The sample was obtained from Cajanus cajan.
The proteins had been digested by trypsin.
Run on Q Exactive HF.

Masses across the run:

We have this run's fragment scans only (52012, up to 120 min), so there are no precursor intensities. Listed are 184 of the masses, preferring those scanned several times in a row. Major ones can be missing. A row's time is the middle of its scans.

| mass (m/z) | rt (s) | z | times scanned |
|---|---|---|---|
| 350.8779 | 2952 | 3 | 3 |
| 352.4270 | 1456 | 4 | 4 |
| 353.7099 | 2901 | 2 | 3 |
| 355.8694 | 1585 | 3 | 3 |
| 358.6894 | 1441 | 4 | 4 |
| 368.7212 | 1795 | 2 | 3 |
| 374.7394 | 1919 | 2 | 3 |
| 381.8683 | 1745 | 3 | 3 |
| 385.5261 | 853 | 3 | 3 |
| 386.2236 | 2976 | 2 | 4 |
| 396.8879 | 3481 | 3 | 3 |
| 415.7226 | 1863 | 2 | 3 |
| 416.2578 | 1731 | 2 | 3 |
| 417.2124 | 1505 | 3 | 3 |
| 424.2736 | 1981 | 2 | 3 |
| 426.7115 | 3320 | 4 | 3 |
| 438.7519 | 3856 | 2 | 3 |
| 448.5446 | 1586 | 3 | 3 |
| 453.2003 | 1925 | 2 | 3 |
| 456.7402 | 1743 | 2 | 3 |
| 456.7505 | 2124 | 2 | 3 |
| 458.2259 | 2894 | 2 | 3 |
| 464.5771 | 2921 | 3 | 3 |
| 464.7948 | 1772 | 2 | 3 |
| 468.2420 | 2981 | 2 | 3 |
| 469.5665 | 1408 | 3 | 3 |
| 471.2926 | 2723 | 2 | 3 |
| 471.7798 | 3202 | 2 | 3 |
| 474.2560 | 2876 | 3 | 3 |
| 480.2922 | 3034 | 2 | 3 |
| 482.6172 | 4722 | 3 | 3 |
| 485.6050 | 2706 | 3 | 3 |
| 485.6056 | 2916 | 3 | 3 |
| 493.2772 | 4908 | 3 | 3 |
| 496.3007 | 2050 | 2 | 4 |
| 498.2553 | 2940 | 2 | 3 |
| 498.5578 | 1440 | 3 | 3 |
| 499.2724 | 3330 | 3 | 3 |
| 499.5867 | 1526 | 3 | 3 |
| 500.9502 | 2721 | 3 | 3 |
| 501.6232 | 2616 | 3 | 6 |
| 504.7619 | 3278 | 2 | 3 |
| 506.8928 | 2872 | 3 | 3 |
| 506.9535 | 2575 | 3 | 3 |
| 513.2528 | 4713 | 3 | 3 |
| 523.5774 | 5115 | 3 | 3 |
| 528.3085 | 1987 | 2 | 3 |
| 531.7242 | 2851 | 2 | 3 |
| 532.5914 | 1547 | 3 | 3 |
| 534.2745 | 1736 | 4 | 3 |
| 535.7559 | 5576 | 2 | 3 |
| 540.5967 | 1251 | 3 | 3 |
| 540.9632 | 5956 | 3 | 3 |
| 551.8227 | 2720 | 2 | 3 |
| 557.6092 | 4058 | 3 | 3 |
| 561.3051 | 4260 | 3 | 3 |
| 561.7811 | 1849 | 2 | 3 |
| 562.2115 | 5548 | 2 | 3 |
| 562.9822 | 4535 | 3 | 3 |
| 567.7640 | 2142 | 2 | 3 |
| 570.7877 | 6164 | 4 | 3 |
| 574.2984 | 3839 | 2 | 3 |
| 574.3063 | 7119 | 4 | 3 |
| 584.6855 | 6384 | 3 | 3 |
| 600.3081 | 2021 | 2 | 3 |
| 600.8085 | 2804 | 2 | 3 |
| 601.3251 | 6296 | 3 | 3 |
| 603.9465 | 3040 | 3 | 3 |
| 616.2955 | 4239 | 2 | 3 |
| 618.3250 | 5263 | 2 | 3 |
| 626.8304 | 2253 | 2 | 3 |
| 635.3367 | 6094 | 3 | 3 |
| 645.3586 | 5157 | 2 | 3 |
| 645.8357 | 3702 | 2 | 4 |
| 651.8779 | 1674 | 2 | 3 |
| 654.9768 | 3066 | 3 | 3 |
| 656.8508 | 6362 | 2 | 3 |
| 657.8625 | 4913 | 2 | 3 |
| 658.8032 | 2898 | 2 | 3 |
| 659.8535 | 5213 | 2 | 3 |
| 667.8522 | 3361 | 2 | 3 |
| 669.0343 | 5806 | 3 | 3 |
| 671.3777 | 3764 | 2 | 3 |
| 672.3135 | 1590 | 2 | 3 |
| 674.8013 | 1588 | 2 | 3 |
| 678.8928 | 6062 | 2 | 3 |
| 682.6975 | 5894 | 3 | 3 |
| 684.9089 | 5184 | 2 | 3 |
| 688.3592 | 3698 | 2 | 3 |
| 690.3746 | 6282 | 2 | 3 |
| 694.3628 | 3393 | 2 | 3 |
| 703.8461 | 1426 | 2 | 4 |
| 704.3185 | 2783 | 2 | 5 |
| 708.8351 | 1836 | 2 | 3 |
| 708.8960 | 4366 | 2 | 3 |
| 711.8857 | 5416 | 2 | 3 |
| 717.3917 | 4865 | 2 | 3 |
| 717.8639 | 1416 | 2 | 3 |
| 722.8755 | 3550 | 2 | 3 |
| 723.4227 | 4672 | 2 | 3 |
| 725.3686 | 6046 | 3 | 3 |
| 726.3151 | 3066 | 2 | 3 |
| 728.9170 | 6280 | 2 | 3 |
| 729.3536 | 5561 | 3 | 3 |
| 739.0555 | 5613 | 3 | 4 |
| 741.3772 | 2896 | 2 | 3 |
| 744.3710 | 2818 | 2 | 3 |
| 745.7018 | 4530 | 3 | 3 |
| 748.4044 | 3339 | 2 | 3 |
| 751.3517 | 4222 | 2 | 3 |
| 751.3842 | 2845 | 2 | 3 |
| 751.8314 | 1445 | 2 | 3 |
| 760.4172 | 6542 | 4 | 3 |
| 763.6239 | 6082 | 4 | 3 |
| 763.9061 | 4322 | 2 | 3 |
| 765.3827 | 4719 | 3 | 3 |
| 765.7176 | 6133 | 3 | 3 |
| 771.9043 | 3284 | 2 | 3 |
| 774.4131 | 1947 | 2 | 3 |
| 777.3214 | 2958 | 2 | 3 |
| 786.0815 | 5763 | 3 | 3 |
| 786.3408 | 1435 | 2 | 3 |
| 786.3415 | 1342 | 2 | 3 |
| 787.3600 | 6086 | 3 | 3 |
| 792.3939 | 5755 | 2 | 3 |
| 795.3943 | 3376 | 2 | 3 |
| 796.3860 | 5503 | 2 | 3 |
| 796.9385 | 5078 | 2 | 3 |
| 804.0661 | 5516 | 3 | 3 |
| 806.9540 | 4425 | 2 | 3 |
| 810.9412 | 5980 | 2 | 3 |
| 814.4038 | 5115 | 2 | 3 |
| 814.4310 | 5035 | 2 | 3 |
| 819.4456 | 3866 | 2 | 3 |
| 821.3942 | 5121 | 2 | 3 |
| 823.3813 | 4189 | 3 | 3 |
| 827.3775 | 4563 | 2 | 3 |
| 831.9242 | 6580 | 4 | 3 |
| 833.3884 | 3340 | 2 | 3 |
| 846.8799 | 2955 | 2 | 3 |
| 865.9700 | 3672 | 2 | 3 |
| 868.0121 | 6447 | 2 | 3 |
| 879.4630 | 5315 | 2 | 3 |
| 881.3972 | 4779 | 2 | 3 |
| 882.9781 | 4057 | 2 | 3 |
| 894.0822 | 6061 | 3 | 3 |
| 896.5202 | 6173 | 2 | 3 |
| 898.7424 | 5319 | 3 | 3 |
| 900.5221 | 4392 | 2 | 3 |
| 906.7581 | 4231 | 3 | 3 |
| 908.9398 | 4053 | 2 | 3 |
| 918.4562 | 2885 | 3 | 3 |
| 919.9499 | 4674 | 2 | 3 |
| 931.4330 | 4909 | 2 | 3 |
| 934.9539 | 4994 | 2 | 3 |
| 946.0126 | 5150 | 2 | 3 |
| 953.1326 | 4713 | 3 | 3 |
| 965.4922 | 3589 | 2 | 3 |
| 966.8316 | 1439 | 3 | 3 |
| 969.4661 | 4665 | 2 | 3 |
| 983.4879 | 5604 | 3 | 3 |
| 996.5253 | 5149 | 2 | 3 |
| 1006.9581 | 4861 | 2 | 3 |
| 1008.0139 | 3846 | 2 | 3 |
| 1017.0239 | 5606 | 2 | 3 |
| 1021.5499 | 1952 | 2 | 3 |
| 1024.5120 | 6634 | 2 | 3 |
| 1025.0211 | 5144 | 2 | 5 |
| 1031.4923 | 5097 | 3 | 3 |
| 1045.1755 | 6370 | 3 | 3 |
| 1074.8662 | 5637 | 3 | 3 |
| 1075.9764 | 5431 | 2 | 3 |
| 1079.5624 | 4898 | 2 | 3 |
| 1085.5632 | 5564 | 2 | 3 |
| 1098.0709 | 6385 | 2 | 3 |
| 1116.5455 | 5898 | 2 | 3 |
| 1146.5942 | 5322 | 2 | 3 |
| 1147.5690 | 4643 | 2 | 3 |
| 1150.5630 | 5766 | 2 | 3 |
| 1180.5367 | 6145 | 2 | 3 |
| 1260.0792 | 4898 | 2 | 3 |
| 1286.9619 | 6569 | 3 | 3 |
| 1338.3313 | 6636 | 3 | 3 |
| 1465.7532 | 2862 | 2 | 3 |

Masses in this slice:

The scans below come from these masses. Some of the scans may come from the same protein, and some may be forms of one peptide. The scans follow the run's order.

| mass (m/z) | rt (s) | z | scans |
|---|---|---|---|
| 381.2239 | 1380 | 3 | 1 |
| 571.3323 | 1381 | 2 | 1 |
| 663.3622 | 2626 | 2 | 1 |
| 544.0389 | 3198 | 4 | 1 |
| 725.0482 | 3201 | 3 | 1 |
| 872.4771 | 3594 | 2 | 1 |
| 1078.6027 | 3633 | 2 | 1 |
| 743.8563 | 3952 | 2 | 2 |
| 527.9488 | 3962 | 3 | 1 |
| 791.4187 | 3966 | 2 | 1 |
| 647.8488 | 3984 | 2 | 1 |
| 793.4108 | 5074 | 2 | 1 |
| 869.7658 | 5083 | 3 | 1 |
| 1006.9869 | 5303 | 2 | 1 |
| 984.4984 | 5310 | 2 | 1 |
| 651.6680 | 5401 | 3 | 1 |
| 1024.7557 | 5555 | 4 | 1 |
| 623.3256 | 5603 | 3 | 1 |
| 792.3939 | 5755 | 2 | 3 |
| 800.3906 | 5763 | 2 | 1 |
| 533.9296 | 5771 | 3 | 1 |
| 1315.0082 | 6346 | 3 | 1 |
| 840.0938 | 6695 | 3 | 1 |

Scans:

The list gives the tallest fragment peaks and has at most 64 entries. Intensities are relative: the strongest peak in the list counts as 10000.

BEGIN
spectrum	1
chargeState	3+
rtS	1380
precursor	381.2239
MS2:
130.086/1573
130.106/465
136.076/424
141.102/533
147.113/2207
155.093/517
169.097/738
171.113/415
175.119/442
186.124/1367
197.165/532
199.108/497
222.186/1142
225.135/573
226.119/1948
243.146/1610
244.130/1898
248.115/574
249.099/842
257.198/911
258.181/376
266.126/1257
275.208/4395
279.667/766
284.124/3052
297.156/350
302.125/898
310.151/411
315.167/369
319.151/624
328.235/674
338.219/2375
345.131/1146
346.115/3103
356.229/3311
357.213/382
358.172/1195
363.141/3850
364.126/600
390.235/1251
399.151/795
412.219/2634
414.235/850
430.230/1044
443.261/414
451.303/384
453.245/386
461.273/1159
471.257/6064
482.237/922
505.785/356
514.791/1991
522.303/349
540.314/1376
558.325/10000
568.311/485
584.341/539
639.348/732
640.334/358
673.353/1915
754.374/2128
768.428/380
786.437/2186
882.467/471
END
Call: IGGKLDPADKK
Chance of being right: 99%
Close rivals: none
Source protein: Heat shock cognate 70 kDa protein (KK1_006766, A0A151U4E0)
Assigned peaks:
| m/z | ion |
|---|---|
| 147.11 | y1 |
| 275.21 | y2 |
| 390.24 | y3 |
| 461.27 | y4 |
| 558.33 | y5 |
| 279.67 | y5²⁺ |
| 673.35 | y6 |
| 786.44 | y7 |
| 514.79 | y10²⁺ |
| 171.11 | b2 |
| 356.23 | b4 |
| 584.34 | b6 |
| 130.09 | y1-NH3 |
| 257.20 | y2-H2O |
| 258.18 | y2-NH3 |
| 443.26 | y4-H2O |
| 540.31 | y5-H2O |
| 768.43 | y7-H2O |
| 505.79 | y10-H2O²⁺ |
| 338.22 | b4-H2O |
| 451.30 | b5-H2O |
| 328.24 | a4 |
| 141.10 | int(PA-CO) |
| 169.10 | int(PA) |
| 186.12 | int(GK) |
| 243.15 | int(GGK) |
| 244.13 | int(DK) |
| 284.12 | int(DPA) |
| 315.17 | int(ADK) |
| 357.21 | int(KLD) |
| 399.15 | int(DPAD) |
| 412.22 | int(PADK) |
| 414.24 | int(GKLD) |

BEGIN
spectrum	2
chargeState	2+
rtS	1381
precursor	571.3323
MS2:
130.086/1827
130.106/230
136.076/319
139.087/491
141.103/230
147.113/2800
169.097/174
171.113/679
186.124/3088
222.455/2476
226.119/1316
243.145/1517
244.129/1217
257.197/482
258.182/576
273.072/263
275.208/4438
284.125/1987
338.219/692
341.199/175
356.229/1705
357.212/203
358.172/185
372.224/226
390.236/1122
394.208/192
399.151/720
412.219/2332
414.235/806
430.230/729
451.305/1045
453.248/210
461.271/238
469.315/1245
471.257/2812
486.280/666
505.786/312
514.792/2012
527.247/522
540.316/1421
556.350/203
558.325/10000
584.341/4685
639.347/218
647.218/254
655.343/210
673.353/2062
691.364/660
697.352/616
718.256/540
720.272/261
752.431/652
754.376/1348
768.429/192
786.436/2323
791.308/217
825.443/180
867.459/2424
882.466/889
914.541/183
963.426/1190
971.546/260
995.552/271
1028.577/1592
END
Same neutral mass as scan 1, in a different charge state and at about the same time. The peaks in common include that scan's y1, y2, y3, y4, y5, y6, y7 and y10²⁺.
Call: IGGKLDPADKK
Chance of being right: 99%
Close rivals: none
Source protein: Heat shock cognate 70 kDa protein (KK1_006766, A0A151U4E0)
Assigned peaks:
| m/z | ion |
|---|---|
| 147.11 | y1 |
| 275.21 | y2 |
| 390.24 | y3 |
| 461.27 | y4 |
| 558.33 | y5 |
| 673.35 | y6 |
| 786.44 | y7 |
| 914.54 | y8 |
| 971.55 | y9 |
| 486.28 | y9²⁺ |
| 1028.58 | y10 |
| 514.79 | y10²⁺ |
| 171.11 | b2 |
| 356.23 | b4 |
| 469.32 | b5 |
| 584.34 | b6 |
| 341.20 | b7²⁺ |
| 752.43 | b8 |
| 867.46 | b9 |
| 995.55 | b10 |
| 130.09 | y1-NH3 |
| 257.20 | y2-H2O |
| 258.18 | y2-NH3 |
| 372.22 | y3-H2O |
| 540.32 | y5-H2O |
| 655.34 | y6-H2O |
| 768.43 | y7-H2O |
| 505.79 | y10-H2O²⁺ |
| 338.22 | b4-H2O |
| 451.31 | b5-H2O |
| 556.35 | a6 |
| 141.10 | int(PA-CO) |
| 169.10 | int(PA) |
| 186.12 | int(GK) |
| 243.15 | int(GGK) |
| 244.13 | int(DK) |
| 284.13 | int(DPA) |
| 357.21 | int(KLD) |
| 399.15 | int(DPAD) |
| 412.22 | int(PADK) |
| 414.24 | int(GKLD) |

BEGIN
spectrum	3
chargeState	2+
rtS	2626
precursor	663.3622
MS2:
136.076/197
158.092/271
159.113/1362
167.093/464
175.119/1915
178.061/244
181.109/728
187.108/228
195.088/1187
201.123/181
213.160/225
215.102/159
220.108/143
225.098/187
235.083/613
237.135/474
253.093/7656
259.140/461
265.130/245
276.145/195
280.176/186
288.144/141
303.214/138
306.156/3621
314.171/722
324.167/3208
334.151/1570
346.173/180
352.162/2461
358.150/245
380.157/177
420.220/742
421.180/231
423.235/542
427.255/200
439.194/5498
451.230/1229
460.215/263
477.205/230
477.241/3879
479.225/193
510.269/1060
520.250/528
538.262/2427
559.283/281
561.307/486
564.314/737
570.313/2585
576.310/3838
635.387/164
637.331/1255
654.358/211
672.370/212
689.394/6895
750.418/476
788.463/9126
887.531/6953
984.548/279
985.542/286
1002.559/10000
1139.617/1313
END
Call: SVHDVVLVGGSTR
Chance of being right: 99%
Close rivals: none
Source protein: Heat shock cognate 70 kDa protein (KK1_006766, A0A151U4E0)
Assigned peaks:
| m/z | ion |
|---|---|
| 175.12 | y1 |
| 420.22 | y4 |
| 477.24 | y5 |
| 576.31 | y6 |
| 689.39 | y7 |
| 788.46 | y8 |
| 887.53 | y9 |
| 1002.56 | y10 |
| 1139.62 | y11 |
| 570.31 | y11²⁺ |
| 187.11 | b2 |
| 324.17 | b3 |
| 439.19 | b4 |
| 538.26 | b5 |
| 637.33 | b6 |
| 750.42 | b7 |
| 158.09 | y1-NH3 |
| 259.14 | y2-NH3 |
| 346.17 | y3-NH3 |
| 460.22 | y5-NH3 |
| 559.28 | y6-NH3 |
| 672.37 | y7-NH3 |
| 984.55 | y10-H2O |
| 561.31 | y11-H2O²⁺ |
| 306.16 | b3-H2O |
| 421.18 | b4-H2O |
| 520.25 | b5-H2O |
| 159.11 | a2 |
| 510.27 | a5 |
| 654.36 | parent-H2O²⁺ |
| 213.16 | int(VL) |
| 215.10 | int(DV) |
| 225.10 | int(HD-CO) |
| 237.14 | int(VH) |
| 253.09 | int(HD) |
| 314.17 | int(DVV) |
| 352.16 | int(VHD) |
| 427.26 | int(DVVL) |
| 451.23 | int(VHDV) |
| 985.54 | y10-H2O isotope |

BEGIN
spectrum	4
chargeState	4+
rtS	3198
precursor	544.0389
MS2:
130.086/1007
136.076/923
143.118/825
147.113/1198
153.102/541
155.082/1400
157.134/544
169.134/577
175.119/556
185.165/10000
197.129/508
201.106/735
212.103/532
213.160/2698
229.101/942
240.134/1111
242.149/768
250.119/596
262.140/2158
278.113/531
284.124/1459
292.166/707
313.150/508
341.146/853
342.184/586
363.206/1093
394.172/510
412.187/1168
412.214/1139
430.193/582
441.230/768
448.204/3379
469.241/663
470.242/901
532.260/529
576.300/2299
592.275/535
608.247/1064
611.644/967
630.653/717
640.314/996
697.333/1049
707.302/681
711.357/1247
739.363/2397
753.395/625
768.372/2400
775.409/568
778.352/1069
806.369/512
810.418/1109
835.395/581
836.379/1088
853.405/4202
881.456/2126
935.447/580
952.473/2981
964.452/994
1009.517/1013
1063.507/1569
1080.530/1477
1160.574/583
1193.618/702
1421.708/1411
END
Call: VIAGPGEKPMIQVNYKGEDK
Chance of being right: 99%
Close rivals: none
Source protein: Heat shock cognate 70 kDa protein (KK1_006766, A0A151U4E0)
Assigned peaks:
| m/z | ion |
|---|---|
| 147.11 | y1 |
| 262.14 | y2 |
| 448.20 | y4 |
| 576.30 | y5 |
| 739.36 | y6 |
| 853.41 | y7 |
| 952.47 | y8 |
| 1080.53 | y9 |
| 1193.62 | y10 |
| 1421.71 | y12 |
| 711.36 | y12²⁺ |
| 775.41 | y13²⁺ |
| 611.64 | y16³⁺ |
| 630.65 | y17³⁺ |
| 213.16 | b2 |
| 130.09 | y1-NH3 |
| 430.19 | y4-H2O |
| 835.40 | y7-H2O |
| 836.38 | y7-NH3 |
| 935.45 | y8-NH3 |
| 1063.51 | y9-NH3 |
| 532.26 | y9-NH3²⁺ |
| 185.17 | a2 |
| 155.08 | int(GP) |
| 201.11 | int(PM-CO) |
| 212.10 | int(GPG) |
| 229.10 | int(PM) |
| 242.15 | int(IQ) |
| 250.12 | int(NY-CO) |
| 278.11 | int(NY) |
| 284.12 | int(PGE) |
| 292.17 | int(YK) |
| 341.15 | int(GPGE) |
| 342.18 | int(PMI) |
| 470.24 | int(PMIQ) |
| 640.31 | int(PGEKPM) |
| 136.08 | imm Y |

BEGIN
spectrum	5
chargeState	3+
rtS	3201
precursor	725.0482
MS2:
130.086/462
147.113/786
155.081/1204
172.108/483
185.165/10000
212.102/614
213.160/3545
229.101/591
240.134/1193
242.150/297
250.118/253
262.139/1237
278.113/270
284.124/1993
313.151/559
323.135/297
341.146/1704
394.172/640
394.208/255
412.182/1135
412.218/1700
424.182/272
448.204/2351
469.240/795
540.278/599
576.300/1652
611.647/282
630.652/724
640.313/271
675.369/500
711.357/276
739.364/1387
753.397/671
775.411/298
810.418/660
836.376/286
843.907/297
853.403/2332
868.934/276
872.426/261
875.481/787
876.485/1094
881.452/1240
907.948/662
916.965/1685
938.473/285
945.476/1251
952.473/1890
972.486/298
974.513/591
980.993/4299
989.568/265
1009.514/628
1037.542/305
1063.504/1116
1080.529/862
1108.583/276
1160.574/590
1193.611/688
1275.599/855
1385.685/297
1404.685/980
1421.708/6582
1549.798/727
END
The same neutral mass as scan 4, in a different charge state and at about the same time. Shared peaks include scan 4's y7, y8, y9, y10, y12, y12²⁺, y13²⁺ and y17³⁺.
Call: VIAGPGEKPMIQVNYKGEDK
Chance of being right: 99%
Close rivals: none
Source protein: Heat shock cognate 70 kDa protein (KK1_006766, A0A151U4E0)
Assigned peaks:
| m/z | ion |
|---|---|
| 147.11 | y1 |
| 262.14 | y2 |
| 448.20 | y4 |
| 576.30 | y5 |
| 739.36 | y6 |
| 853.40 | y7 |
| 952.47 | y8 |
| 1080.53 | y9 |
| 1193.61 | y10 |
| 1421.71 | y12 |
| 711.36 | y12²⁺ |
| 1549.80 | y13 |
| 775.41 | y13²⁺ |
| 916.97 | y16²⁺ |
| 945.48 | y17²⁺ |
| 630.65 | y17³⁺ |
| 980.99 | y18²⁺ |
| 1037.54 | y19²⁺ |
| 213.16 | b2 |
| 130.09 | y1-NH3 |
| 836.38 | y7-NH3 |
| 1063.50 | y9-NH3 |
| 1404.69 | y12-NH3 |
| 907.95 | y16-H2O²⁺ |
| 972.49 | y18-NH3²⁺ |
| 185.17 | a2 |
| 155.08 | int(GP) |
| 212.10 | int(GPG) |
| 229.10 | int(PM) |
| 242.15 | int(IQ) |
| 250.12 | int(NY-CO) |
| 278.11 | int(NY) |
| 284.12 | int(PGE) |
| 341.15 | int(GPGE) |
| 412.22 | int(PGEK) |
| 640.31 | int(PGEKPM) |

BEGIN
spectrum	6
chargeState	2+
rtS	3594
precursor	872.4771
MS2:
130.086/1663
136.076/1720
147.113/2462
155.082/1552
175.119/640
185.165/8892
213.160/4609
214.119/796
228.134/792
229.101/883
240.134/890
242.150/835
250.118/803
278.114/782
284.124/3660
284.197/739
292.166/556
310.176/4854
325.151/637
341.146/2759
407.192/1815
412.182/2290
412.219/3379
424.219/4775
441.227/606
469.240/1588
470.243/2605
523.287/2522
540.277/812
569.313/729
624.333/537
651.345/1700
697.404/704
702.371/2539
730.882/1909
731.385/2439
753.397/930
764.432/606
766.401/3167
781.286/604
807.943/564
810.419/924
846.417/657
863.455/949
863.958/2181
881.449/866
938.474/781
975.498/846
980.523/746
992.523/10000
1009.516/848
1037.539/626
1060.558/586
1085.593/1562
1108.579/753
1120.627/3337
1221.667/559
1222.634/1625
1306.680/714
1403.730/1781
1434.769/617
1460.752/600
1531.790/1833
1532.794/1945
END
Against scan 5, the neutral mass is about 429.18 Da lighter. Shared peaks include scan 5's b2 and y1. Moved by the same mass: scan 5's y6 to 310.18 (y2 here), y7 to 424.22 (y3 here), y8 to 523.29 (y4 here), y9 to 651.35 (y5 here), y10 to 764.43 (y6 here).
Call: VIAGPGEKPMIQVNYK
Chance of being right: 99%
Close rivals: none
Source protein: Heat shock cognate 70 kDa protein (KK1_006766, A0A151U4E0)
Assigned peaks:
| m/z | ion |
|---|---|
| 147.11 | y1 |
| 310.18 | y2 |
| 424.22 | y3 |
| 523.29 | y4 |
| 651.35 | y5 |
| 764.43 | y6 |
| 992.52 | y8 |
| 1120.63 | y9 |
| 1306.68 | y11 |
| 1403.73 | y12 |
| 702.37 | y12²⁺ |
| 1460.75 | y13 |
| 730.88 | y13²⁺ |
| 1531.79 | y14 |
| 766.40 | y14²⁺ |
| 213.16 | b2 |
| 284.20 | b3 |
| 624.33 | b7 |
| 980.52 | b10 |
| 1221.67 | b12 |
| 1434.77 | b14 |
| 130.09 | y1-NH3 |
| 292.17 | y2-H2O |
| 407.19 | y3-NH3 |
| 975.50 | y8-NH3 |
| 185.17 | a2 |
| 863.96 | parent-NH3²⁺ |
| 155.08 | int(GP) |
| 214.12 | int(VN) |
| 228.13 | int(QV) |
| 229.10 | int(PM) |
| 242.15 | int(IQ) |
| 250.12 | int(NY-CO) |
| 278.11 | int(NY) |
| 284.12 | int(PGE) |
| 341.15 | int(GPGE) |
| 412.22 | int(PGEK) |
| 470.24 | int(PMIQ) |
| 569.31 | int(PMIQV) |
| 136.08 | imm Y |
| 731.39 | y13²⁺ isotope |
| 1532.79 | y14 isotope |

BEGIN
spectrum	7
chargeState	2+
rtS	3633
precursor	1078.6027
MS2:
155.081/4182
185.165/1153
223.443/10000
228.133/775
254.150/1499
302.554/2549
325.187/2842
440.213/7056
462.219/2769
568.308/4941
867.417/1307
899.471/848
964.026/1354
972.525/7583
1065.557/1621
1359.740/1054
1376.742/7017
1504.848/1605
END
Call: VIPGVADKPTIVVNYKGEEK
Chance of being right: 90%
Close rivals: none
Source protein: a variant or close relative of Heat shock cognate 70 kDa protein (KK1_006766, A0A151U4E0)
Assigned peaks:
| m/z | ion |
|---|---|
| 462.22 | y4 |
| 867.42 | y7 |
| 1065.56 | y9 |
| 1376.74 | y12 |
| 1504.85 | y13 |
| 972.53 | y18²⁺ |
| 185.17 | a2 |
| 155.08 | int(PG) |
| 228.13 | int(GVA) |
| 254.15 | int(PGV) |
| 325.19 | int(PGVA) |
| 440.21 | int(PGVAD) |
| 568.31 | int(PGVADK) |

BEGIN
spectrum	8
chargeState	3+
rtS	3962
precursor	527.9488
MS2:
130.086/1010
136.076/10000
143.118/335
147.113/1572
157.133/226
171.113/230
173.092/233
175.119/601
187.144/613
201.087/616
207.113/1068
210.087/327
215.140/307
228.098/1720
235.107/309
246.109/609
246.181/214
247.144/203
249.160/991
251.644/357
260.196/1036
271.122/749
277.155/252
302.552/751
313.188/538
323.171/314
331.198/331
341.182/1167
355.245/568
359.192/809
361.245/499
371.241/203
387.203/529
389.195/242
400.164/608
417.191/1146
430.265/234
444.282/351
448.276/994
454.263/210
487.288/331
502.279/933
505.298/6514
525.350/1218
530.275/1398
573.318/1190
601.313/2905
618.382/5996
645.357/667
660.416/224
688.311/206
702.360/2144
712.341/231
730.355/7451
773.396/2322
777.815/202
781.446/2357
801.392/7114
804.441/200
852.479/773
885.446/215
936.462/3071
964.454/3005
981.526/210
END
Call: MREIAEAYLGSTIK
Chance of being right: 99%
Close rivals: none
Source protein: Heat shock cognate 70 kDa protein (KK1_006766, A0A151U4E0)
Assigned peaks:
| m/z | ion |
|---|---|
| 147.11 | y1 |
| 260.20 | y2 |
| 361.25 | y3 |
| 448.28 | y4 |
| 505.30 | y5 |
| 618.38 | y6 |
| 781.45 | y7 |
| 852.48 | y8 |
| 981.53 | y9 |
| 417.19 | b3 |
| 530.28 | b4 |
| 601.31 | b5 |
| 730.36 | b6 |
| 801.39 | b7 |
| 964.45 | b8 |
| 130.09 | y1-NH3 |
| 430.27 | y4-H2O |
| 487.29 | y5-H2O |
| 271.12 | b2-NH3 |
| 400.16 | b3-NH3 |
| 712.34 | b6-H2O |
| 389.20 | a3 |
| 502.28 | a4 |
| 573.32 | a5 |
| 702.36 | a6 |
| 773.40 | a7 |
| 936.46 | a8 |
| 143.12 | int(LG-CO) |
| 171.11 | int(LG) |
| 173.09 | int(AE-CO) |
| 187.14 | int(TI-CO) |
| 201.09 | int(AE) |
| 207.11 | int(AY-CO) |
| 215.14 | int(TI) |
| 228.10 | int(GST-H2O) |
| 235.11 | int(AY) |
| 246.11 | int(GST) |
| 249.16 | int(YL-CO) |
| 277.16 | int(YL) |
| 359.19 | int(LGST) |
| 136.08 | imm Y |

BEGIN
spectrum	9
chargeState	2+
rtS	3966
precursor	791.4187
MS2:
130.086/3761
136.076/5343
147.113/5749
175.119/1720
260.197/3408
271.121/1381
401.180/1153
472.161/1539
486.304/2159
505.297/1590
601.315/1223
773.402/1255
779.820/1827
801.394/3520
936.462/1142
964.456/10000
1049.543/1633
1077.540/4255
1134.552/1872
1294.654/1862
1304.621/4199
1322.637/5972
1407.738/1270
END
The same neutral mass as scan 8, in a different charge state and at about the same time. Recurring here: that scan's b5, b7, b8, y1, y2 and y5.
Call: MREIAEAYLGSTIK
Chance of being right: 99%
Close rivals: none
Source protein: Heat shock cognate 70 kDa protein (KK1_006766, A0A151U4E0)
Assigned peaks:
| m/z | ion |
|---|---|
| 147.11 | y1 |
| 260.20 | y2 |
| 505.30 | y5 |
| 601.32 | b5 |
| 801.39 | b7 |
| 964.46 | b8 |
| 1077.54 | b9 |
| 1134.55 | b10 |
| 1322.64 | b12 |
| 130.09 | y1-NH3 |
| 271.12 | b2-NH3 |
| 1304.62 | b12-H2O |
| 773.40 | a7 |
| 936.46 | a8 |
| 1049.54 | a9 |
| 1294.65 | a12 |
| 136.08 | imm Y |

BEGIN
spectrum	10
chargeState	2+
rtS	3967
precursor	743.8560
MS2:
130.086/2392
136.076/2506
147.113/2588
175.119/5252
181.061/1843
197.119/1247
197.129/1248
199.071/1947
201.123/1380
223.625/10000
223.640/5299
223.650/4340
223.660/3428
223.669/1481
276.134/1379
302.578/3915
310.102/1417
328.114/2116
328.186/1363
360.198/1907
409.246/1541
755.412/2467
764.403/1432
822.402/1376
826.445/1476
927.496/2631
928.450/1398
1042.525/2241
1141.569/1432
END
Call: ESEVDTAAFQYVK
Chance of being right: 99%
Close rivals: none
Source protein: SEC1 family transport protein SLY1 (KK1_030401, A0A151RZJ2)
Assigned peaks:
| m/z | ion |
|---|---|
| 147.11 | y1 |
| 409.25 | y3 |
| 755.41 | y6 |
| 826.45 | y7 |
| 927.50 | y8 |
| 1042.53 | y9 |
| 130.09 | y1-NH3 |
| 199.07 | b2-H2O |
| 328.11 | b3-H2O |
| 136.08 | imm Y |

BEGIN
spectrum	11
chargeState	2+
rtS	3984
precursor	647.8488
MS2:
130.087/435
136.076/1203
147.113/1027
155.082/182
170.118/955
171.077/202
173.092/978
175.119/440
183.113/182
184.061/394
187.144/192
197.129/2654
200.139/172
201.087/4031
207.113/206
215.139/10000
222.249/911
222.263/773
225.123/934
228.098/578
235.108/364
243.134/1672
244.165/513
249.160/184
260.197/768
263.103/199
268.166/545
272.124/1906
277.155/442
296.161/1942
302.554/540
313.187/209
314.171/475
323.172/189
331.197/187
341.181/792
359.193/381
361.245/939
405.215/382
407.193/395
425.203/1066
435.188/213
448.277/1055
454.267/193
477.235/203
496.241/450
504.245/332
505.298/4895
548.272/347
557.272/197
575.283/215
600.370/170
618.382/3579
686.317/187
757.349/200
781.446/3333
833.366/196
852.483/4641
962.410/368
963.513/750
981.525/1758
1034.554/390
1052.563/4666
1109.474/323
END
Compared with scan 9, the neutral mass is about 287.14 Da lighter. Shared peaks include that scan's y1, y2 and y5. Moved by the same mass: that scan's b5 to 314.17 (b3 here).
Call: EIAEAYLGSTIK
Chance of being right: 99%
Close rivals: none
Source protein: Heat shock cognate 70 kDa protein (KK1_006766, A0A151U4E0)
Assigned peaks:
| m/z | ion |
|---|---|
| 147.11 | y1 |
| 260.20 | y2 |
| 361.25 | y3 |
| 448.28 | y4 |
| 505.30 | y5 |
| 618.38 | y6 |
| 781.45 | y7 |
| 852.48 | y8 |
| 981.53 | y9 |
| 1052.56 | y10 |
| 243.13 | b2 |
| 314.17 | b3 |
| 130.09 | y1-NH3 |
| 600.37 | y6-H2O |
| 963.51 | y9-H2O |
| 1034.55 | y10-H2O |
| 225.12 | b2-H2O |
| 296.16 | b3-H2O |
| 425.20 | b4-H2O |
| 496.24 | b5-H2O |
| 215.14 | a2 |
| 173.09 | int(AE-CO) |
| 201.09 | int(AE) |
| 207.11 | int(AY-CO) |
| 235.11 | int(AY) |
| 249.16 | int(YL-CO) |
| 272.12 | int(AEA) |
| 277.16 | int(YL) |
| 359.19 | int(LGST) |
| 405.22 | int(AYLG) |
| 435.19 | int(AEAY) |
| 477.24 | int(EAYL) |
| 136.08 | imm Y |

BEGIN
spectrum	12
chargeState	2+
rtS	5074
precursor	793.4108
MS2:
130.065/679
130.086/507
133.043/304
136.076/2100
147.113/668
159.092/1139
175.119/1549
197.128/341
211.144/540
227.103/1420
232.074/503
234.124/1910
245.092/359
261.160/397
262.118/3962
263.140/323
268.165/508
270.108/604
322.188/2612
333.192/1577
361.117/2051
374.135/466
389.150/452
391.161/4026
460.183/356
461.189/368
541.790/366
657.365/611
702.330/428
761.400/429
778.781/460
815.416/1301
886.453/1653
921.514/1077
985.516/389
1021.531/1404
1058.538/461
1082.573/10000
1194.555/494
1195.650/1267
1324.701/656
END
Call: NFELPVAIQHDFR
Chance of being right: 99%
Close rivals: none
Source protein: SEC1 family transport protein SLY1 (KK1_030401, A0A151RZJ2)
Assigned peaks:
| m/z | ion |
|---|---|
| 175.12 | y1 |
| 322.19 | y2 |
| 702.33 | y5 |
| 815.42 | y6 |
| 886.45 | y7 |
| 985.52 | y8 |
| 1082.57 | y9 |
| 541.79 | y9²⁺ |
| 1195.65 | y10 |
| 1324.70 | y11 |
| 262.12 | b2 |
| 391.16 | b3 |
| 245.09 | b2-NH3 |
| 374.14 | b3-NH3 |
| 234.12 | a2 |
| 197.13 | int(PV) |
| 211.14 | int(LP) |
| 268.17 | int(PVA) |

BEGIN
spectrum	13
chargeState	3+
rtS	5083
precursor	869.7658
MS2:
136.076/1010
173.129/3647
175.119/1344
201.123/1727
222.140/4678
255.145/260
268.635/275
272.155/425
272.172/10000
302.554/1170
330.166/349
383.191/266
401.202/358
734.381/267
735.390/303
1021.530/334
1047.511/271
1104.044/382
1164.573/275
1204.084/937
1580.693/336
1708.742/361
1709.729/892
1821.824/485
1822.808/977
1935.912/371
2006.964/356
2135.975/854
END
Call: TVEALIEGRPNPETDSYLSFDPR selected as M+1
Chance of being right: 80%
Close rivals: TVEALIEGRPN(deam)PETDSYLSFDPR 5%
Source protein: SEC1 family transport protein SLY1 (KK1_030401, A0A151RZJ2)
Assigned peaks under the best match:
| m/z | ion |
|---|---|
| 175.12 | y1 |
| 272.17 | y2 |
| 734.38 | y6 |
| 201.12 | b2 |
| 330.17 | b3 |
| 401.20 | b4 |
| 255.15 | y2-NH3 |
| 383.19 | b4-H2O |
| 173.13 | a2 |
| 136.08 | imm Y |
| 735.39 | y6 isotope |

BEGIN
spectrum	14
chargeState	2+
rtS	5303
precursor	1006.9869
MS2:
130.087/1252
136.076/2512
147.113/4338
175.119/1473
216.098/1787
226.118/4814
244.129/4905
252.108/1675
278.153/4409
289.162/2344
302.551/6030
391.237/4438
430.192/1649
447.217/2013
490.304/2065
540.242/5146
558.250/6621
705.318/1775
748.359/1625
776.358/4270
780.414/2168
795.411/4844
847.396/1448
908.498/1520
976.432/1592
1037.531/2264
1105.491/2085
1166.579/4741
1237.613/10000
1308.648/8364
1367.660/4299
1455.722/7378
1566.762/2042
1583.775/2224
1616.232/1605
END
Call: GEDKQFAAEEISSMVLMK
Chance of being right: 99%
Close rivals: none
Source protein: Heat shock cognate 70 kDa protein (KK1_006766, A0A151U4E0)
Assigned peaks:
| m/z | ion |
|---|---|
| 147.11 | y1 |
| 278.15 | y2 |
| 391.24 | y3 |
| 490.30 | y4 |
| 795.41 | y7 |
| 908.50 | y8 |
| 1037.53 | y9 |
| 1166.58 | y10 |
| 1237.61 | y11 |
| 1308.65 | y12 |
| 1455.72 | y13 |
| 1583.78 | y14 |
| 430.19 | b4 |
| 558.25 | b5 |
| 705.32 | b6 |
| 776.36 | b7 |
| 847.40 | b8 |
| 976.43 | b9 |
| 1105.49 | b10 |
| 130.09 | y1-NH3 |
| 1566.76 | y14-NH3 |
| 540.24 | b5-H2O |
| 748.36 | a7 |
| 244.13 | int(DK) |

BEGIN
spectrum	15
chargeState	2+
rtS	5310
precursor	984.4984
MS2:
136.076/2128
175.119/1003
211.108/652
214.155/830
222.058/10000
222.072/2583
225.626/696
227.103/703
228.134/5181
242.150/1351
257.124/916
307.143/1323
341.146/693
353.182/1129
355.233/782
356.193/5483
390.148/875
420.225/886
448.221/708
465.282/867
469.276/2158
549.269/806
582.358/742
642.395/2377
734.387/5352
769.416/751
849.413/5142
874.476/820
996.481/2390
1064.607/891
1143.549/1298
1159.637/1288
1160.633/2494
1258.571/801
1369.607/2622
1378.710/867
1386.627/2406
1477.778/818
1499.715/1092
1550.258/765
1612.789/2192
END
Call: VQQLLKDM(ox)FSVNELC(cam)K
Chance of being right: 99%
Close rivals: none
Source protein: a variant or close relative of Heat shock cognate 70 kDa protein (KK1_006766, A0A151U4E0)
Assigned peaks:
| m/z | ion |
|---|---|
| 307.14 | y2 |
| 420.23 | y3 |
| 549.27 | y4 |
| 849.41 | y7 |
| 996.48 | y8 |
| 1386.63 | y11 |
| 1499.72 | y12 |
| 1612.79 | y13 |
| 228.13 | b2 |
| 356.19 | b3 |
| 469.28 | b4 |
| 582.36 | b5 |
| 1369.61 | y11-NH3 |
| 211.11 | b2-NH3 |
| 214.16 | int(QL-CO) |
| 242.15 | int(QL) |
| 257.12 | int(QQ) |
| 355.23 | int(QLL) |
| 448.22 | int(FSVN) |

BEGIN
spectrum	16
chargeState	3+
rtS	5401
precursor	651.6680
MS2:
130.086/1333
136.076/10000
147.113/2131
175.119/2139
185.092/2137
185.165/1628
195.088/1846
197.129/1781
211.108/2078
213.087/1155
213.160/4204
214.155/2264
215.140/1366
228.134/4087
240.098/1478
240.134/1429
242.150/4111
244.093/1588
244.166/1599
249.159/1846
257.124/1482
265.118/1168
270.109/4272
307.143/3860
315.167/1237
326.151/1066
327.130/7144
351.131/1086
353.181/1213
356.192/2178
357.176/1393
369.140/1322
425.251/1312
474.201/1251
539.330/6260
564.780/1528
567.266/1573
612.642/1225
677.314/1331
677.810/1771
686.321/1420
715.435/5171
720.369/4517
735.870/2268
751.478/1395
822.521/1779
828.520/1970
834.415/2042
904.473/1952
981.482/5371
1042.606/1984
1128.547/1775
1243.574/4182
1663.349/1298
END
Call: VQQLLQDFFNGKDLC(cam)K
Chance of being right: 99%
Close rivals: none
Source protein: a variant or close relative of Heat shock cognate 70 kDa protein (KK1_006766, A0A151U4E0)
Assigned peaks:
| m/z | ion |
|---|---|
| 147.11 | y1 |
| 307.14 | y2 |
| 720.37 | y6 |
| 834.42 | y7 |
| 981.48 | y8 |
| 1128.55 | y9 |
| 564.78 | y9²⁺ |
| 1243.57 | y10 |
| 686.32 | y11²⁺ |
| 228.13 | b2 |
| 356.19 | b3 |
| 130.09 | y1-NH3 |
| 677.31 | y11-H2O²⁺ |
| 677.81 | y11-NH3²⁺ |
| 211.11 | b2-NH3 |
| 357.18 | int(LQD) |

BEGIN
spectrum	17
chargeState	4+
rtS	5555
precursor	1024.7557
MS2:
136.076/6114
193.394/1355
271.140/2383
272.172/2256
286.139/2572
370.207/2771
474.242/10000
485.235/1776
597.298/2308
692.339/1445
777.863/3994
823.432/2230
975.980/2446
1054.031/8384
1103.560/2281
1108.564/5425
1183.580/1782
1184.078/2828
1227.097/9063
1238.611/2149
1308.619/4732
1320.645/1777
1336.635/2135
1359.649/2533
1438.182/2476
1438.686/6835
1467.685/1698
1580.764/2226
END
Call: (ac)-AGKGEGPAIGIDLGTTYSC(cam)VGVWQHDRVEIIANDQGNR
Chance of being right: 90%
Close rivals: none
Source protein: Heat shock cognate 70 kDa protein (KK1_006766, A0A151U4E0)
Assigned peaks:
| m/z | ion |
|---|---|
| 474.24 | y4 |
| 975.98 | y16²⁺ |
| 1054.03 | y18²⁺ |
| 1103.56 | y19²⁺ |
| 1183.58 | y20²⁺ |
| 1227.10 | y21²⁺ |
| 1308.62 | y22²⁺ |
| 1438.18 | y25²⁺ |
| 485.24 | b5 |
| 823.43 | b9 |
| 1108.56 | b12 |
| 692.34 | b8-H2O |
| 286.14 | int(GID) |
| 136.08 | imm Y |
| 1184.08 | y20²⁺ isotope |
| 1438.69 | y25²⁺ isotope |

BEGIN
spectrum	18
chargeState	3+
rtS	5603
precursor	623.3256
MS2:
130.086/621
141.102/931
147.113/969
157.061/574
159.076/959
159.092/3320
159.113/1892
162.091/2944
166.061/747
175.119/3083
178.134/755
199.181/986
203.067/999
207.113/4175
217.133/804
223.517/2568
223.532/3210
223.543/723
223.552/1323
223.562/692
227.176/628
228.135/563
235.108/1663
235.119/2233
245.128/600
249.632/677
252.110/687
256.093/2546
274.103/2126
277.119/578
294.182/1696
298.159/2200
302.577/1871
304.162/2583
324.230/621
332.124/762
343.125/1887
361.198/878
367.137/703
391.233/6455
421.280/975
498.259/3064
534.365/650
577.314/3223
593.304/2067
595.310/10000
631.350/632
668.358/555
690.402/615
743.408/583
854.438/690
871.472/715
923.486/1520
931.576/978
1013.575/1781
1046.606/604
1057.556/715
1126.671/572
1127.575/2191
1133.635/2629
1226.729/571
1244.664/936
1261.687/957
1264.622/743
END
Call: FSDASVQSDIKLWPFK
Chance of being right: 99%
Close rivals: none
Source protein: Heat shock cognate 70 kDa protein (KK1_006766, A0A151U4E0)
Assigned peaks:
| m/z | ion |
|---|---|
| 147.11 | y1 |
| 294.18 | y2 |
| 391.23 | y3 |
| 577.31 | y4 |
| 690.40 | y5 |
| 931.58 | y7 |
| 1046.61 | y8 |
| 1133.64 | y9 |
| 1261.69 | y10 |
| 631.35 | y10²⁺ |
| 235.11 | b2 |
| 130.09 | y1-NH3 |
| 1244.66 | y10-NH3 |
| 332.12 | b3-H2O |
| 207.11 | a2 |
| 256.09 | int(SDA-H2O) |
| 274.10 | int(SDA) |
| 159.09 | imm W |

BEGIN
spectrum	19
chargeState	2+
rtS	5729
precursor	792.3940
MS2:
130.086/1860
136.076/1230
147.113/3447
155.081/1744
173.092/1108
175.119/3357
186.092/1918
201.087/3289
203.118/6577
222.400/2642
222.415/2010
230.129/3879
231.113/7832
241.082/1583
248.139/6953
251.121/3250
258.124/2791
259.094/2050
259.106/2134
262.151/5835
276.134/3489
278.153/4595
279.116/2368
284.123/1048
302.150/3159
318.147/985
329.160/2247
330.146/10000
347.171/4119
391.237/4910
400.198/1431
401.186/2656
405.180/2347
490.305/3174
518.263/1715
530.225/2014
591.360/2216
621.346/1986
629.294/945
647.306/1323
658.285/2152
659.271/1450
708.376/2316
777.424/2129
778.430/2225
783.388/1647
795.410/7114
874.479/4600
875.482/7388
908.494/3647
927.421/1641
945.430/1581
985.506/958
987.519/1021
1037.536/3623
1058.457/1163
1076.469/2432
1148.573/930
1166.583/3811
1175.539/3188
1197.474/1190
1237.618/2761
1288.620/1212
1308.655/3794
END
Against scan 14, the neutral mass is about 429.19 Da lighter. Recurring here: that scan's y3, y4, y7, y8, y9, y10, y11 and y12. Shifted by that mass: scan 14's b6 to 276.13 (b2 here), b7 to 347.17 (b3 here).
Call: QFAAEEISSMVLMK
Chance of being right: 99%
Close rivals: none
Source protein: Heat shock cognate 70 kDa protein (KK1_006766, A0A151U4E0)
Assigned peaks:
| m/z | ion |
|---|---|
| 147.11 | y1 |
| 278.15 | y2 |
| 391.24 | y3 |
| 490.31 | y4 |
| 621.35 | y5 |
| 708.38 | y6 |
| 795.41 | y7 |
| 908.49 | y8 |
| 1037.54 | y9 |
| 1166.58 | y10 |
| 1237.62 | y11 |
| 1308.66 | y12 |
| 276.13 | b2 |
| 347.17 | b3 |
| 130.09 | y1-NH3 |
| 1148.57 | y10-H2O |
| 258.12 | b2-H2O |
| 259.11 | b2-NH3 |
| 329.16 | b3-H2O |
| 330.15 | b3-NH3 |
| 400.20 | b4-H2O |
| 401.19 | b4-NH3 |
| 530.23 | b5-NH3 |
| 658.29 | b6-H2O |
| 659.27 | b6-NH3 |
| 945.43 | b9-H2O |
| 1076.47 | b10-H2O |
| 1175.54 | b11-H2O |
| 1288.62 | b12-H2O |
| 248.14 | a2 |
| 783.39 | parent-H2O²⁺ |
| 173.09 | int(AE-CO) |
| 201.09 | int(AE) |
| 241.08 | int(EE-H2O) |
| 259.09 | int(EE) |
| 318.15 | int(SMV) |
| 405.18 | int(SSMV) |

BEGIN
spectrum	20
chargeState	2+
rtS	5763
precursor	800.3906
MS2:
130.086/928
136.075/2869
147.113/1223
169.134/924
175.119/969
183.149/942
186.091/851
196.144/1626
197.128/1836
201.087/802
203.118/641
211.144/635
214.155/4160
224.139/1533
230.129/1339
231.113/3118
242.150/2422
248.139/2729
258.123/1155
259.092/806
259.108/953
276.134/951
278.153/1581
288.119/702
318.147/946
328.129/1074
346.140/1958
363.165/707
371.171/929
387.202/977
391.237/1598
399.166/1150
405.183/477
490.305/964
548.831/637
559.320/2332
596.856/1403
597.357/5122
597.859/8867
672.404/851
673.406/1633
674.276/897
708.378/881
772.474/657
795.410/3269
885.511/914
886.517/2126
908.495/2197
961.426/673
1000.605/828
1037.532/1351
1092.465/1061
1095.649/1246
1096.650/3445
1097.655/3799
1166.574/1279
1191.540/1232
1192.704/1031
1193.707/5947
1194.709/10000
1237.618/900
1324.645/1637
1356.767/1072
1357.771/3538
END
Call: QFSAEEISSMVLMK
Chance of being right: 99%
Close rivals: none
Source protein: a variant or close relative of Heat shock cognate 70 kDa protein (KK1_006766, A0A151U4E0)
Assigned peaks:
| m/z | ion |
|---|---|
| 147.11 | y1 |
| 278.15 | y2 |
| 391.24 | y3 |
| 490.31 | y4 |
| 708.38 | y6 |
| 795.41 | y7 |
| 908.50 | y8 |
| 1037.53 | y9 |
| 1166.57 | y10 |
| 1237.62 | y11 |
| 1324.65 | y12 |
| 276.13 | b2 |
| 363.17 | b3 |
| 130.09 | y1-NH3 |
| 258.12 | b2-H2O |
| 259.11 | b2-NH3 |
| 346.14 | b3-NH3 |
| 674.28 | b6-H2O |
| 961.43 | b9-H2O |
| 1092.47 | b10-H2O |
| 1191.54 | b11-H2O |
| 248.14 | a2 |
| 288.12 | int(SAE) |
| 318.15 | int(SMV) |
| 405.18 | int(SSMV) |
Probable co-eluting peptide: QIYPPINVLPSLSR, 2+, precursor 798.96. Ions: y1 175.12, b2 242.15, y5 559.32, y6 672.40, y8 885.51, y10 1095.65, y11 1192.70

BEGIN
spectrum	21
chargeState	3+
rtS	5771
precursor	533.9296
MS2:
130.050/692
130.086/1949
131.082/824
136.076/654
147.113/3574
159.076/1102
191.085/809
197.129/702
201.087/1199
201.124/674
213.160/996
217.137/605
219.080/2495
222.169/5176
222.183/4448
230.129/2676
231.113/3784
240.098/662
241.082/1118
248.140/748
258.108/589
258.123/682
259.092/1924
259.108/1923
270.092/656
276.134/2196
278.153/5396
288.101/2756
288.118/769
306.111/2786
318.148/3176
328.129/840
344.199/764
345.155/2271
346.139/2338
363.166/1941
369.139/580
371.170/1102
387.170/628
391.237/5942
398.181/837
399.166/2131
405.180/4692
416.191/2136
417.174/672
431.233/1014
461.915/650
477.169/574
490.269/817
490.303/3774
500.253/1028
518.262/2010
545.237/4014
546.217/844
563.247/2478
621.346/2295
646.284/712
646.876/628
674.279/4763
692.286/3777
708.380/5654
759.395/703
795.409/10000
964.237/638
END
The same neutral mass as scan 20, in a different charge state and at about the same time. The peaks in common include scan 20's b2, b3, y1, y2, y3, y4, y6 and y7.
Call: QFSAEEISSMVLMK
Chance of being right: 99%
Close rivals: none
Source protein: a variant or close relative of Heat shock cognate 70 kDa protein (KK1_006766, A0A151U4E0)
Assigned peaks:
| m/z | ion |
|---|---|
| 147.11 | y1 |
| 278.15 | y2 |
| 391.24 | y3 |
| 490.30 | y4 |
| 621.35 | y5 |
| 708.38 | y6 |
| 795.41 | y7 |
| 276.13 | b2 |
| 363.17 | b3 |
| 563.25 | b5 |
| 692.29 | b6 |
| 130.09 | y1-NH3 |
| 258.12 | b2-H2O |
| 259.11 | b2-NH3 |
| 345.16 | b3-H2O |
| 346.14 | b3-NH3 |
| 416.19 | b4-H2O |
| 417.17 | b4-NH3 |
| 545.24 | b5-H2O |
| 546.22 | b5-NH3 |
| 674.28 | b6-H2O |
| 248.14 | a2 |
| 131.08 | int(SA-CO) |
| 159.08 | int(SA) |
| 191.09 | int(SM-CO) |
| 201.09 | int(AE) |
| 201.12 | int(IS) |
| 213.16 | int(VL) |
| 219.08 | int(SM) |
| 241.08 | int(EE-H2O) |
| 259.09 | int(EE) |
| 288.10 | int(SSM-H2O) |
| 288.12 | int(SAE) |
| 306.11 | int(SSM) |
| 318.15 | int(SMV) |
| 344.20 | int(MVL) |
| 405.18 | int(SSMV) |
| 431.23 | int(SMVL) |

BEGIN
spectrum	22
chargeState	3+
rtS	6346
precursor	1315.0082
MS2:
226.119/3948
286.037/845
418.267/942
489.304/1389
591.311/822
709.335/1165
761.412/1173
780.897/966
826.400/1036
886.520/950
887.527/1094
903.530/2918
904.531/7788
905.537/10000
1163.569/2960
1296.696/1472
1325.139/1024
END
Call: unassigned

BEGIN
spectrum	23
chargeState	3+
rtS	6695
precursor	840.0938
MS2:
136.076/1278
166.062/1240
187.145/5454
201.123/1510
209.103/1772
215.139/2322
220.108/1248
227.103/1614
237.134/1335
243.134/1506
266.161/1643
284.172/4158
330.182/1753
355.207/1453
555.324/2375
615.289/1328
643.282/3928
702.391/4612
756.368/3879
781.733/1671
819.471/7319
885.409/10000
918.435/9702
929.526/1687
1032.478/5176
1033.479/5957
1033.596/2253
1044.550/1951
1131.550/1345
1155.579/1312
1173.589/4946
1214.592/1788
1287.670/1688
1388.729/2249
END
Call: VHDQYLEFVTLEDNLFSLAHK
Chance of being right: 99%
Close rivals: none
Source protein: SEC1 family transport protein SLY1 (KK1_030401, A0A151RZJ2)
Assigned peaks:
| m/z | ion |
|---|---|
| 284.17 | y2 |
| 355.21 | y3 |
| 555.32 | y5 |
| 702.39 | y6 |
| 929.53 | y8 |
| 1044.55 | y9 |
| 1173.59 | y10 |
| 237.13 | b2 |
| 643.28 | b5 |
| 756.37 | b6 |
| 885.41 | b7 |
| 1032.48 | b8 |
| 1131.55 | b9 |
| 266.16 | y2-H2O |
| 1155.58 | y10-H2O |
| 1214.59 | b10-H2O |
| 615.29 | a5 |
| 187.15 | int(TL-CO) |
| 201.12 | int(VT) |
| 209.10 | int(AH) |
| 215.14 | int(TL) |
| 243.13 | int(LE) |
| 136.08 | imm Y |
| 1033.48 | b8 isotope |

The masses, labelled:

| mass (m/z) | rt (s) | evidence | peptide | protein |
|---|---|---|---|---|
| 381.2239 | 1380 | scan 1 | IGGKLDPADKK | Heat shock cognate 70 kDa protein (A0A151U4E0) |
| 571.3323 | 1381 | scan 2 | IGGKLDPADKK | Heat shock cognate 70 kDa protein (A0A151U4E0) |
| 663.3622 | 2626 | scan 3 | SVHDVVLVGGSTR | Heat shock cognate 70 kDa protein (A0A151U4E0) |
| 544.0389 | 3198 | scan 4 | VIAGPGEKPMIQVNYKGEDK | Heat shock cognate 70 kDa protein (A0A151U4E0) |
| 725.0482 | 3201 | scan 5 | VIAGPGEKPMIQVNYKGEDK | Heat shock cognate 70 kDa protein (A0A151U4E0) |
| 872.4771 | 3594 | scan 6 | VIAGPGEKPMIQVNYK | Heat shock cognate 70 kDa protein (A0A151U4E0) |
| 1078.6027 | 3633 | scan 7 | VIPGVADKPTIVVNYKGEEK | a variant or close relative of Heat shock cognate 70 kDa protein (A0A151U4E0) |
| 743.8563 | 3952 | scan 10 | ESEVDTAAFQYVK | SEC1 family transport protein SLY1 (A0A151RZJ2) |
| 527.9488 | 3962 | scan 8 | MREIAEAYLGSTIK | Heat shock cognate 70 kDa protein (A0A151U4E0) |
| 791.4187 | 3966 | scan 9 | MREIAEAYLGSTIK | Heat shock cognate 70 kDa protein (A0A151U4E0) |
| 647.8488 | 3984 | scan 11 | EIAEAYLGSTIK | Heat shock cognate 70 kDa protein (A0A151U4E0) |
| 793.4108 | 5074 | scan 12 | NFELPVAIQHDFR | SEC1 family transport protein SLY1 (A0A151RZJ2) |
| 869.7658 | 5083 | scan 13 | TVEALIEGRPNPETDSYLSFDPR selected as M+1 (uncertain) | SEC1 family transport protein SLY1 (A0A151RZJ2) |
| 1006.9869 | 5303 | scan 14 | GEDKQFAAEEISSMVLMK | Heat shock cognate 70 kDa protein (A0A151U4E0) |
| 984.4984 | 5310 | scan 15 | VQQLLKDM(ox)FSVNELC(cam)K | a variant or close relative of Heat shock cognate 70 kDa protein (A0A151U4E0) |
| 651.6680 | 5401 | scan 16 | VQQLLQDFFNGKDLC(cam)K | a variant or close relative of Heat shock cognate 70 kDa protein (A0A151U4E0) |
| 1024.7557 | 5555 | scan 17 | (ac)-AGKGEGPAIGIDLGTTYSC(cam)VGVWQHDRVEIIANDQGNR | Heat shock cognate 70 kDa protein (A0A151U4E0) |
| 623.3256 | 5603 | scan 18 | FSDASVQSDIKLWPFK | Heat shock cognate 70 kDa protein (A0A151U4E0) |
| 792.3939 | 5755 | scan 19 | QFAAEEISSMVLMK | Heat shock cognate 70 kDa protein (A0A151U4E0) |
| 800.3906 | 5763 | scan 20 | QFSAEEISSMVLMK | a variant or close relative of Heat shock cognate 70 kDa protein (A0A151U4E0) |
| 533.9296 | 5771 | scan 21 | QFSAEEISSMVLMK | a variant or close relative of Heat shock cognate 70 kDa protein (A0A151U4E0) |
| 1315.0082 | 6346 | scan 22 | unlabelled | - |
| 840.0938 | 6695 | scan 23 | VHDQYLEFVTLEDNLFSLAHK | SEC1 family transport protein SLY1 (A0A151RZJ2) |

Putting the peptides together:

- Scans 1, 2, 3, 4, 5, 6, 7, 8, 9, 11, 14, 15, 16, 17, 18, 19, 20 and 21: 14 peptides of Heat shock cognate 70 kDa protein (KK1_006766, A0A151U4E0) or of its close relatives.
- Scans 10, 12, 13 and 23: 4 peptides of SEC1 family transport protein SLY1 (KK1_030401, A0A151RZJ2). These scans cover residues 138-158, 249-261, 449-461 and 515-537 of its 623 residues.